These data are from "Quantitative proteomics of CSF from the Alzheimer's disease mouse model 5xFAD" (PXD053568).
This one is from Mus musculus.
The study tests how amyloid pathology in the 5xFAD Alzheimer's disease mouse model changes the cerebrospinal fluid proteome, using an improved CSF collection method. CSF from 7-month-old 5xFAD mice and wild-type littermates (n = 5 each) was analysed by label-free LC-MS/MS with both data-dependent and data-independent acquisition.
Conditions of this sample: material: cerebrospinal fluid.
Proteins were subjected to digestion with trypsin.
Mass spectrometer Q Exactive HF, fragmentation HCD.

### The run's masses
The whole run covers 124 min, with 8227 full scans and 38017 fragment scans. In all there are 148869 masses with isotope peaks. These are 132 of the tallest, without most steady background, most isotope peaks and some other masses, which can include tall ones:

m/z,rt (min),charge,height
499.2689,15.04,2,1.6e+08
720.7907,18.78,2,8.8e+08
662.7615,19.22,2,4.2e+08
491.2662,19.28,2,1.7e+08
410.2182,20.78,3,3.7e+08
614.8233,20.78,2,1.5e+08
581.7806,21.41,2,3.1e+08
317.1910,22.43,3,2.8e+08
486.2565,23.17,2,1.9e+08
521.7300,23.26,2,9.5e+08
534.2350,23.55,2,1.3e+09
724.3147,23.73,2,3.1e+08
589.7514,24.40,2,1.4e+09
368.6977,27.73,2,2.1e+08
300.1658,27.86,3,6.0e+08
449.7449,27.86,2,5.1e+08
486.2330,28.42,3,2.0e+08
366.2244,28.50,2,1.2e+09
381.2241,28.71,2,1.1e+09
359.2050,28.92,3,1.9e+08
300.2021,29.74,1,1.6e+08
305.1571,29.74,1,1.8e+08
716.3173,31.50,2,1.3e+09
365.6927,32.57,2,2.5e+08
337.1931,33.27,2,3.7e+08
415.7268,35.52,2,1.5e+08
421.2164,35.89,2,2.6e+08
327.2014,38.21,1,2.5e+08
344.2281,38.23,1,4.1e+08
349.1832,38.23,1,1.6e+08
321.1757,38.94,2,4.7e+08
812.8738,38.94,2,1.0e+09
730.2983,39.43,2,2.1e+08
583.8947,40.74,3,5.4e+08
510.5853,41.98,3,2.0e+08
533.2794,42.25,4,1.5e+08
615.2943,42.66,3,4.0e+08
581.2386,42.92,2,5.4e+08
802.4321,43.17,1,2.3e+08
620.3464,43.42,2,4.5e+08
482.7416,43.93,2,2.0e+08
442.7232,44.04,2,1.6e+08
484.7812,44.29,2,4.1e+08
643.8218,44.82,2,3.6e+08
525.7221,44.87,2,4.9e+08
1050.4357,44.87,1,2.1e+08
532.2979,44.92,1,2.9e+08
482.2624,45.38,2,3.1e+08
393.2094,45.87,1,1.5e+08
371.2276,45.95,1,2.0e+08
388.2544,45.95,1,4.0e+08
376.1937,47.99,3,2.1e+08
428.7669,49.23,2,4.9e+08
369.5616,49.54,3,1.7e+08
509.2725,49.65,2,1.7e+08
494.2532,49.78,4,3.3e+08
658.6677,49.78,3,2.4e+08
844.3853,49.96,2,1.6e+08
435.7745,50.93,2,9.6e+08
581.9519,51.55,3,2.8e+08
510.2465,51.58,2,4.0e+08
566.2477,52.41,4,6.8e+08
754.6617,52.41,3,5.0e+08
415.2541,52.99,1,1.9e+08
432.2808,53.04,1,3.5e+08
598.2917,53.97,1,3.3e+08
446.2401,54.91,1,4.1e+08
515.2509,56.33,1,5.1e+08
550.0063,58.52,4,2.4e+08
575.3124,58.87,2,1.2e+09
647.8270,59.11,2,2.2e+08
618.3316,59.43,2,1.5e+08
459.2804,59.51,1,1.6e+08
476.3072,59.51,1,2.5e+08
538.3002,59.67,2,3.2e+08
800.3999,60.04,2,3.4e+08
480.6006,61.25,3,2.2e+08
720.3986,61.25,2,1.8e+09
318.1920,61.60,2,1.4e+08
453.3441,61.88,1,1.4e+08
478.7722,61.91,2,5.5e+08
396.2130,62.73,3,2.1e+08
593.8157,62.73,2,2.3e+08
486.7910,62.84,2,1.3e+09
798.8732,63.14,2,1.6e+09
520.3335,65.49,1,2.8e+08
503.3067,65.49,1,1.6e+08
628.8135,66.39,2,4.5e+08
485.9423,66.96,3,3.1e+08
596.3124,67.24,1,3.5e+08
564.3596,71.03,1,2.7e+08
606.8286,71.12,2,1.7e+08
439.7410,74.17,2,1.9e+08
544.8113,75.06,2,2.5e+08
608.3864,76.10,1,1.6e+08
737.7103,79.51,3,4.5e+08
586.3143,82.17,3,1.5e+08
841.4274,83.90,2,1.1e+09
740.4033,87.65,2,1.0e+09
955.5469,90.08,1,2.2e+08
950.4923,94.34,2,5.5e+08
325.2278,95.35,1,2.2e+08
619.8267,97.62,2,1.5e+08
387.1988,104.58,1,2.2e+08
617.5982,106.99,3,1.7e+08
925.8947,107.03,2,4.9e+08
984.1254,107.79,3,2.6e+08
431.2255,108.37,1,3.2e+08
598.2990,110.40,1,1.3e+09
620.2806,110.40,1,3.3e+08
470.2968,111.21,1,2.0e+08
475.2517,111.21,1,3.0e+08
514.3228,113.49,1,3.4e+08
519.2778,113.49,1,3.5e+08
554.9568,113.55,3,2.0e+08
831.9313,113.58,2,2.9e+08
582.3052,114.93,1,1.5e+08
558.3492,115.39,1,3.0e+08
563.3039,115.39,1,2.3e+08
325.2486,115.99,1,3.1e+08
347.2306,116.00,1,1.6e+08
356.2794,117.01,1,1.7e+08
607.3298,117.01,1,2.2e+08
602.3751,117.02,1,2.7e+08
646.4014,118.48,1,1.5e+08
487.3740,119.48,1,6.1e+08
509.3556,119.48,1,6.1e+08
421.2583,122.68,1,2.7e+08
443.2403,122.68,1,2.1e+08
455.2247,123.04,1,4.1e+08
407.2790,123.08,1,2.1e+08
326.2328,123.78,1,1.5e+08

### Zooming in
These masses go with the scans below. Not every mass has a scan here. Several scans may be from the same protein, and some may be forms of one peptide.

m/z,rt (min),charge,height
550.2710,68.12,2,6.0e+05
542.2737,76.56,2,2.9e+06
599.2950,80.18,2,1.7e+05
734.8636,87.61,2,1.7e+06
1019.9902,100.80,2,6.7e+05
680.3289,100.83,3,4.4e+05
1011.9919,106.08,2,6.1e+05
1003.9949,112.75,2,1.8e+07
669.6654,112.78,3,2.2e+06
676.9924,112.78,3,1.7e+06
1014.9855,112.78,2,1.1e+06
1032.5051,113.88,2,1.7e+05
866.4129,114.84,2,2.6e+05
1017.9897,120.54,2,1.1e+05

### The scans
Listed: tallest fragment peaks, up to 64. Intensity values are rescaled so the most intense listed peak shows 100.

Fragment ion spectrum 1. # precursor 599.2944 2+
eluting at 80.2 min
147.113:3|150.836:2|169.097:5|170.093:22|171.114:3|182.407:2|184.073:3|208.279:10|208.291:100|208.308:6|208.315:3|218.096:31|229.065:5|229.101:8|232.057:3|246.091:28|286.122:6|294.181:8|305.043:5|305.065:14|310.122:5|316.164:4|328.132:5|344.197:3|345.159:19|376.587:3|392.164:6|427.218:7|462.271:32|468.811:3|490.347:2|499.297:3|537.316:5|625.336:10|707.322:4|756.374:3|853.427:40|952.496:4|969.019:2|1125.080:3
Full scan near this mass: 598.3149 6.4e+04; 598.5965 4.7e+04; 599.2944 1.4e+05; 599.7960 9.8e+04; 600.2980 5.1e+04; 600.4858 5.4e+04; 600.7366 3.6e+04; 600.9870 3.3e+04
Peaks accounted for:
147.113 → y1
169.097 → internal PA
218.096 → a2
229.065 → b2-NH3
229.101 → internal PM
246.091 → b2
294.181 → y2
316.164 → internal PAF
328.132 → b3-NH3
345.159 → b3
392.164 → internal PMY
427.218 → y7^2+
462.271 → y4
625.336 → y5
707.322 → internal PMYPAF
756.374 → y6
853.427 → y7
952.496 → y8
Peptide candidates:
  NMVPMYPAFK (0.99)
From: Autotaxin (Enpp2, Q9R1E6)

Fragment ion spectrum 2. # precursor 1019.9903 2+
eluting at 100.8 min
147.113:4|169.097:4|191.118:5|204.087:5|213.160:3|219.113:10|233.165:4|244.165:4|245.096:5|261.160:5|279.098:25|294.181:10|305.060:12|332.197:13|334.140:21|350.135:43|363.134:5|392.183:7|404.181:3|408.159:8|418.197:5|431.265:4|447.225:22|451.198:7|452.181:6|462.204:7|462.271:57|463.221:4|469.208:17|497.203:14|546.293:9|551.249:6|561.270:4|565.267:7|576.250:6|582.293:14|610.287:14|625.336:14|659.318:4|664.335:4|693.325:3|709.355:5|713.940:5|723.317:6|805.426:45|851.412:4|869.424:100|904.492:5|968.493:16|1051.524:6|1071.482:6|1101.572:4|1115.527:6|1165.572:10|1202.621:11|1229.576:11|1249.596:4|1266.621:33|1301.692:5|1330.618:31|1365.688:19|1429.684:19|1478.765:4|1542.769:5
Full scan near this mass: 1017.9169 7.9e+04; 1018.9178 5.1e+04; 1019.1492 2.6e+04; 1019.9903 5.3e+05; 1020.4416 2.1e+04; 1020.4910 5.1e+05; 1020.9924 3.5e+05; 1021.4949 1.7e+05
Against scan 1, this peptide measures about 841.39 Da heavier. The peaks in common include that scan's y1, y2, y4 and y5.
Peaks accounted for:
147.113 → y1
169.097 → internal PA
191.118 → internal AF-CO
213.160 → internal LV
219.113 → internal AF
233.165 → internal FL-CO
245.096 → internal PM[Oxidation]
261.160 → internal FL
279.098 → b2
294.181 → y2
332.197 → internal AFL
334.140 → internal DAF
350.135 → b3
363.134 → internal TNM[Oxidation]
408.159 → internal PM[Oxidation]Y
431.265 → internal AFLV
447.225 → internal DAFL
462.204 → internal VTNM[Oxidation]
462.271 → y4
469.208 → a4
497.203 → b4
576.250 → internal PM[Oxidation]YPA
582.293 → a5
610.287 → b5
625.336 → y5
709.355 → b6
723.317 → internal PM[Oxidation]YPAF
805.426 → y7-CH4SO
869.424 → y7
904.492 → y8-CH4SO
968.493 → y8
1051.524 → y9-CH4SO
1071.482 → b9
1115.527 → y9
1165.572 → y10-CH4SO
1229.576 → y10
1249.596 → b11-H2O
1266.621 → y11-CH4SO
1330.618 → y11
1365.688 → y12-CH4SO
1429.684 → y12
1478.765 → y13-CH4SO
1542.769 → y13
Peptide candidates:
  YDAFLVTNM[Oxidation]VPM[Oxidation]YPAFK (0.99)
From: Autotaxin (Enpp2, Q9R1E6)

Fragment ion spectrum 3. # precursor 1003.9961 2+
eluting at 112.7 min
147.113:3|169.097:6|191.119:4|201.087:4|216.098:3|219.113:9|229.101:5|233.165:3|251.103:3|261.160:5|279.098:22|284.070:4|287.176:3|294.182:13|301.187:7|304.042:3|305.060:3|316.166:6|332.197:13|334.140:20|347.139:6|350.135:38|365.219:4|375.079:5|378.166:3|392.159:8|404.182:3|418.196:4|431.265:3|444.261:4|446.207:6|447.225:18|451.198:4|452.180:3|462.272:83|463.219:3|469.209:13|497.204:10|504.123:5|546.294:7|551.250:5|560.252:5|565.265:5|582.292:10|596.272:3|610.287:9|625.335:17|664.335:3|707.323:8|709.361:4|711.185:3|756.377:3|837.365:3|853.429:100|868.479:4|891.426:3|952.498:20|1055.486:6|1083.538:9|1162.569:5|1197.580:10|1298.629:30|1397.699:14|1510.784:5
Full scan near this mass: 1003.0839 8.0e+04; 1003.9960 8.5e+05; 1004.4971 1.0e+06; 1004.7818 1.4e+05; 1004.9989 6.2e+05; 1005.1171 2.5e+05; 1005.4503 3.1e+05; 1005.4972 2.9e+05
Compared with scan 2, this peptide measures about 31.99 Da lighter. The peaks in common include scan 2's b3, b4, b5, b6, y1, y2, y4 and y5. Shifted by that mass: that scan's y9 to 1083.538, y10 to 1197.580, y11 to 1298.629, y12 to 1397.699, y13 to 1510.784.
Peaks accounted for:
147.113 → y1
169.097 → internal PA
191.119 → internal AF-CO
216.098 → internal TN
219.113 → internal AF
229.101 → internal PM
233.165 → internal FL-CO
251.103 → a2
261.160 → internal FL
279.098 → b2
294.182 → y2
316.166 → internal PAF
332.197 → internal AFL
334.140 → internal DAF
347.139 → internal TNM
350.135 → b3
365.219 → y3
431.265 → internal AFLV
444.261 → y4-H2O
446.207 → internal VTNM
447.225 → internal DAFL
462.272 → y4
469.209 → a4
497.204 → b4
560.252 → internal PMYPA
582.292 → a5
610.287 → b5
625.335 → y5
707.323 → internal PMYPAF
709.361 → b6
756.377 → y6
853.429 → y7
952.498 → y8
1055.486 → b9
1083.538 → y9
1197.580 → y10
1298.629 → y11
1397.699 → y12
1510.784 → y13
Peptide candidates:
  YDAFLVTNMVPMYPAFK (0.99)
From: Autotaxin (Enpp2, Q9R1E6)

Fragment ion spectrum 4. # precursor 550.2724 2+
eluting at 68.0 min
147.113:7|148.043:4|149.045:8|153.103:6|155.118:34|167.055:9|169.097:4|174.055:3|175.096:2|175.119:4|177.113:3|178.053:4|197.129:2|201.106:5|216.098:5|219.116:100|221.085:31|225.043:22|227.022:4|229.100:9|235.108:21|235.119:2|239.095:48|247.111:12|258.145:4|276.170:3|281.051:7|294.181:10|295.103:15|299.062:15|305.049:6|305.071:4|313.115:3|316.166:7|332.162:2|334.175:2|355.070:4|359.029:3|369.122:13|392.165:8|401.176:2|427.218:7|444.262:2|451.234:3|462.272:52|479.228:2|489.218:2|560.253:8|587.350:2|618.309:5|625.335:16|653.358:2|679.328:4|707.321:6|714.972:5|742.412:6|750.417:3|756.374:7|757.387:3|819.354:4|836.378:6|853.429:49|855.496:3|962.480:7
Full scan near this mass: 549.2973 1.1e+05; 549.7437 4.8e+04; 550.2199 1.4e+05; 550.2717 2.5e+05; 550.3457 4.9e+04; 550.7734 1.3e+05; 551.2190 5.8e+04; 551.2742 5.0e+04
Against scan 2, the neutral mass is about 939.44 Da lighter. The peaks in common include that scan's y1, y2, y4 and y5.
Peaks accounted for:
147.113 → y1
169.097 → internal PA
197.129 → internal VP
219.116 → a2
229.100 → b2-H2O
247.111 → b2
276.170 → y2-H2O
294.181 → y2
316.166 → a3
332.162 → internal YPA
392.165 → internal PMY
427.218 → y7^2+
444.262 → y4-H2O
462.272 → y4
479.228 → internal YPAF
489.218 → internal PMYP
560.253 → internal PMYPA
625.335 → y5
707.321 → internal PMYPAF
756.374 → y6
853.429 → y7
Peptide candidates:
  M[Oxidation]VPMYPAFK (0.99)
From: Autotaxin (Enpp2, Q9R1E6)

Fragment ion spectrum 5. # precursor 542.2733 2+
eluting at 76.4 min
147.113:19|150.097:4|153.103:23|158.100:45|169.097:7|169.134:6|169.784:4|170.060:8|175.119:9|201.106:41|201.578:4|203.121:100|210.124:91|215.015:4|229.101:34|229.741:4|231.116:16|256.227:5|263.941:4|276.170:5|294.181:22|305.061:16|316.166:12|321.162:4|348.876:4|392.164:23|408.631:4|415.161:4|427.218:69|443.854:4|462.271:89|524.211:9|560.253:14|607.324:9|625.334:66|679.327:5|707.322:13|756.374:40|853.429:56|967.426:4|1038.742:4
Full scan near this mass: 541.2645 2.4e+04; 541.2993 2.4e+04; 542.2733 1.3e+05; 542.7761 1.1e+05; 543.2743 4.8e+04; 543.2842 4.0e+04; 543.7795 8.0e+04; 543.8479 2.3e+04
Relative to scan 4, this peptide measures about 16.00 Da lighter. Shared peaks include that scan's y1, y2, y4, y5, y6, y7 and y7^2+. Moved by the same mass: scan 4's b2 to 231.116.
Peaks accounted for:
147.113 → y1
169.097 → internal PA
201.106 → internal PM-CO
203.121 → a2
229.101 → internal PM
231.116 → b2
276.170 → y2-H2O
294.181 → y2
316.166 → internal PAF
392.164 → internal PMY
427.218 → y7^2+
462.271 → y4
560.253 → internal PMYPA
625.334 → y5
707.322 → internal PMYPAF
756.374 → y6
853.429 → y7
Peptide candidates:
  MVPMYPAFK (0.99)
From: Autotaxin (Enpp2, Q9R1E6)

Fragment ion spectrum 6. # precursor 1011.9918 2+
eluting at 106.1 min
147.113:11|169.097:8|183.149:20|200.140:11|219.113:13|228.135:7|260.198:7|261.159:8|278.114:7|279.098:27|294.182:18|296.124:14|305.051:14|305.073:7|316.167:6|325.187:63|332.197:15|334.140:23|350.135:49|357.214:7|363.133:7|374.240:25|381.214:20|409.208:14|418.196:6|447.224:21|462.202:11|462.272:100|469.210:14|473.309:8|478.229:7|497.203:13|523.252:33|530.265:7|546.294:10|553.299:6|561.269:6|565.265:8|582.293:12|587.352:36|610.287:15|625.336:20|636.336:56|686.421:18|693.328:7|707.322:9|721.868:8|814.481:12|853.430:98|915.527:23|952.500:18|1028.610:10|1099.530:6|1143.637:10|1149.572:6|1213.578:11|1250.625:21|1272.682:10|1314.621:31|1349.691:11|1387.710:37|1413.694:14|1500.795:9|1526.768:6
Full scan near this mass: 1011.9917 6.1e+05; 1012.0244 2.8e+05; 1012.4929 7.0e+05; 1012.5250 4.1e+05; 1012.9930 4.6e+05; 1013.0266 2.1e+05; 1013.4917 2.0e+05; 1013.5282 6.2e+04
Relative to scan 2, the neutral mass is about 16.00 Da lighter. Recurring here: scan 2's b2, b3, b4, b5, y1, y2, y4 and y5. Moved by the same mass: that scan's y7 to 853.430, y8 to 952.500, y9 to 1099.530, y10 to 1213.578, y11 to 1314.621.
Peaks accounted for:
147.113 → y1
279.098 → b2
294.182 → y2
316.167 → internal PAF
332.197 → internal AFL
334.140 → internal DAF
350.135 → b3
363.133 → internal TNM[Oxidation]
447.224 → internal DAFL
462.202 → internal VTNM[Oxidation]
462.272 → y4
469.210 → a4
497.203 → b4
582.293 → a5
610.287 → b5
625.336 → y5
707.322 → internal PMYPAF
853.430 → y7
952.500 → y8
1099.530 → y9
1149.572 → y10-CH4SO
1213.578 → y10
1250.625 → y11-CH4SO
1314.621 → y11
1349.691 → y12-CH4SO
1413.694 → y12
1526.768 → y13
Peptide candidates:
  YDAFLVTNM[Oxidation]VPMYPAFK (0.99)
From: Autotaxin (Enpp2, Q9R1E6)

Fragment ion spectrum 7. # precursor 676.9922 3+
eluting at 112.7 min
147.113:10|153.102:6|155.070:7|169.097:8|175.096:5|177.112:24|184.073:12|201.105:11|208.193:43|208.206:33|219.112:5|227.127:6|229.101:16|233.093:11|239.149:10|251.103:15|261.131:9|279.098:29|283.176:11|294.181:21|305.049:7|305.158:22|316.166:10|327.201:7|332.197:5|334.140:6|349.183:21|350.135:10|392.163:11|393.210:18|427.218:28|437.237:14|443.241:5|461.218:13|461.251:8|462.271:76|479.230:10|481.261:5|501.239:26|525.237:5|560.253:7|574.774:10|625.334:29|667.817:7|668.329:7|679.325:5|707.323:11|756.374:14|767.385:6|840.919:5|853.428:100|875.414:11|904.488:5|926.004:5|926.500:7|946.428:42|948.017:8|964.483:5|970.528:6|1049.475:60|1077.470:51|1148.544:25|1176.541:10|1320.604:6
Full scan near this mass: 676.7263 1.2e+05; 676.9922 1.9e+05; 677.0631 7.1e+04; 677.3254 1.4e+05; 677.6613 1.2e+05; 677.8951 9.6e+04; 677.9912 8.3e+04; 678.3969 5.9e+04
Peaks accounted for: -
Peptide candidates: not identified

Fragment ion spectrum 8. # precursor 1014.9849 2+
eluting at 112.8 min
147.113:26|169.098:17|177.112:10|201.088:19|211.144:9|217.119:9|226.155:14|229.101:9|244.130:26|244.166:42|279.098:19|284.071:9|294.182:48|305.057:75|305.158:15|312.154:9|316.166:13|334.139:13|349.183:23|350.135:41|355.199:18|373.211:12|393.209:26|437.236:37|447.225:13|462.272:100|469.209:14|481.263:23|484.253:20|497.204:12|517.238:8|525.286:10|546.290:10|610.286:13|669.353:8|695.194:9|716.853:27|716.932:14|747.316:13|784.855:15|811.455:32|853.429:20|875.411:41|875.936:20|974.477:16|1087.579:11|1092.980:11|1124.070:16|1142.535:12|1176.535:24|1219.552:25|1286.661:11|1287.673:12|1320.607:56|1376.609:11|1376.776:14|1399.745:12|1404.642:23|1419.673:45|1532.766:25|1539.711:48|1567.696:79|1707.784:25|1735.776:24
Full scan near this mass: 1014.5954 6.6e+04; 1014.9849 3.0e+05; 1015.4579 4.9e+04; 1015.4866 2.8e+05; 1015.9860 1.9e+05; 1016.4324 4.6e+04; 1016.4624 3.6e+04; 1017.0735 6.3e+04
Peaks accounted for: -
Peptide candidates: unknown

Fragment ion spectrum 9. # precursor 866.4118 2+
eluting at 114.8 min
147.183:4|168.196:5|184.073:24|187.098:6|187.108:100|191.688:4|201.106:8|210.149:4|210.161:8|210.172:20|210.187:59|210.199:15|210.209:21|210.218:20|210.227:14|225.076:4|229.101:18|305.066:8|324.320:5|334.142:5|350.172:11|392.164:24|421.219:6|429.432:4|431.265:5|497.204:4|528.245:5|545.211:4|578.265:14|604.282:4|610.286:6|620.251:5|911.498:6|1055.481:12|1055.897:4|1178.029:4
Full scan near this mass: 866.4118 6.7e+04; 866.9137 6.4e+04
Against scan 3, this peptide measures about 275.17 Da lighter. The peaks in common include that scan's b4, b5 and b9. Moved by the same mass: scan 3's y4 to 187.108 (y2 here), y5 to 350.172 (y3 here), y7 to 578.265 (y5 here).
Peaks accounted for:
187.108 → y2
334.142 → internal DAF
350.172 → y3
392.164 → internal PMY
431.265 → internal AFLV
497.204 → b4
578.265 → y5
610.286 → b5
1055.481 → b9
Peptide candidates:
  YDAFLVTNMVPMYPA (0.90)
From: Autotaxin (Enpp2, Q9R1E6)

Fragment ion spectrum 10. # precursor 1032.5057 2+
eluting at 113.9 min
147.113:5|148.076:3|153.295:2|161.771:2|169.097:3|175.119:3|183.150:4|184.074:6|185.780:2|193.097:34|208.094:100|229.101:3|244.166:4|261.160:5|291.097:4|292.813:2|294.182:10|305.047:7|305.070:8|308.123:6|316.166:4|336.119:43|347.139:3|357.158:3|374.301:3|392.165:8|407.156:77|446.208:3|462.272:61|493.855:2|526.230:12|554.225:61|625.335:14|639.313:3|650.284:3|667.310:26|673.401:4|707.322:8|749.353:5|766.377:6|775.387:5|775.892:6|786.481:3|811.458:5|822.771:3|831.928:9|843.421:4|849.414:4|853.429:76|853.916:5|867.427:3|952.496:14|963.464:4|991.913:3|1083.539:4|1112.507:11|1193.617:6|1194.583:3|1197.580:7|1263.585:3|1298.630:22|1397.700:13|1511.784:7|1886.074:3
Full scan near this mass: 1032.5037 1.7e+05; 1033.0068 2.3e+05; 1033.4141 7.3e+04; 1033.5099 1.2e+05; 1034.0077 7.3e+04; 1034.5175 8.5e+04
Compared with scan 3, this peptide measures about 57.02 Da heavier. Shared peaks include that scan's y4, y5, y7, y8, y9, y10, y11 and y12. Shifted by that mass: that scan's b2 to 336.119, b3 to 407.156, b4 to 554.225, b5 to 667.310, b6 to 766.377.
Peaks accounted for:
147.113 → y1
169.097 → internal PA
193.097 → a1
229.101 → internal PM
261.160 → internal FL
294.182 → y2
308.123 → a2
316.166 → internal PAF
336.119 → b2
347.139 → internal TNM
392.165 → internal PMY
407.156 → b3
446.208 → internal VTNM
462.272 → y4
526.230 → a4
554.225 → b4
625.335 → y5
639.313 → a5
667.310 → b5
707.322 → internal PMYPAF
766.377 → b6
849.414 → b7-H2O
853.429 → y7
867.427 → b7
952.496 → y8
963.464 → b8-H2O
1083.539 → y9
1112.507 → b9
1197.580 → y10
1298.630 → y11
1397.700 → y12
Peptide candidates:
  [Carbamidomethyl]-YDAFLVTNMVPMYPAFK (0.70)
From: Autotaxin (Enpp2, Q9R1E6), if the peptide is right

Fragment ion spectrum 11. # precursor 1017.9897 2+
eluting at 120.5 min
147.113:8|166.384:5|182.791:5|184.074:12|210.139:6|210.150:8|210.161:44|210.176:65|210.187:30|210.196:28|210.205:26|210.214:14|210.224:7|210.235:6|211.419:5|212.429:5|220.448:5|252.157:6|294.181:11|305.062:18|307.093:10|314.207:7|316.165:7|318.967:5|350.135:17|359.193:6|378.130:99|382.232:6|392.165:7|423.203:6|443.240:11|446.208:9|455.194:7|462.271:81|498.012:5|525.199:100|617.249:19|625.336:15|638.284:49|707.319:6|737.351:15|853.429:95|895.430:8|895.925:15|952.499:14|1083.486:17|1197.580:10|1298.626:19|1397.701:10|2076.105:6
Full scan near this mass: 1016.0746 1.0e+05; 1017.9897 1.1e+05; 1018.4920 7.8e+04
Against scan 3, the neutral mass is about 27.99 Da heavier. The peaks in common include scan 3's y2, y4, y5, y7, y8, y10, y11 and y12. Moved by the same mass: scan 3's b2 to 307.093, b3 to 378.130, b4 to 525.199, b5 to 638.284, b6 to 737.351.
Peaks accounted for:
147.113 → y1
294.181 → y2
307.093 → b2
314.207 → internal LVT
316.165 → internal PAF
350.135 → a3
378.130 → b3
392.165 → internal PMY
446.208 → internal VTNM
462.271 → y4
525.199 → b4
625.336 → y5
638.284 → b5
707.319 → internal PMYPAF
737.351 → b6
853.429 → y7
952.499 → y8
1083.486 → b9
1197.580 → y10
1298.626 → y11
1397.701 → y12
Peptide candidates:
  [Formyl]-YDAFLVTNMVPMYPAFK (0.90)
From: Autotaxin (Enpp2, Q9R1E6)

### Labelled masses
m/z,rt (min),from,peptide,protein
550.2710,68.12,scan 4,M[Oxidation]VPMYPAFK,Enpp2
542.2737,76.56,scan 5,MVPMYPAFK,Enpp2
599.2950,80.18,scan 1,NMVPMYPAFK,Enpp2
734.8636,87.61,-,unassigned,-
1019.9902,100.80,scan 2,YDAFLVTNM[Oxidation]VPM[Oxidation]YPAFK,Enpp2
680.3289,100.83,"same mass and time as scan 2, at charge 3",YDAFLVTNM[Oxidation]VPM[Oxidation]YPAFK,Enpp2
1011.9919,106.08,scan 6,YDAFLVTNM[Oxidation]VPMYPAFK,Enpp2
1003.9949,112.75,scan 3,YDAFLVTNMVPMYPAFK,Enpp2
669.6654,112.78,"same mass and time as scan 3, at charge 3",YDAFLVTNMVPMYPAFK,Enpp2
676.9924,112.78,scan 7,unassigned,-
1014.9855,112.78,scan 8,unassigned,-
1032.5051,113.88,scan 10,[Carbamidomethyl]-YDAFLVTNMVPMYPAFK (uncertain),"Enpp2, if the peptide is right"
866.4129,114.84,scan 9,YDAFLVTNMVPMYPA,Enpp2
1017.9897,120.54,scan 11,[Formyl]-YDAFLVTNMVPMYPAFK,Enpp2

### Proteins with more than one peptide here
- Scans 1, 2, 3, 4, 5, 6, 9 and 11: 4 peptides of Autotaxin (Enpp2, Q9R1E6). These scans cover residues 693-709 of its 862 residues. Scan 10 may belong here too.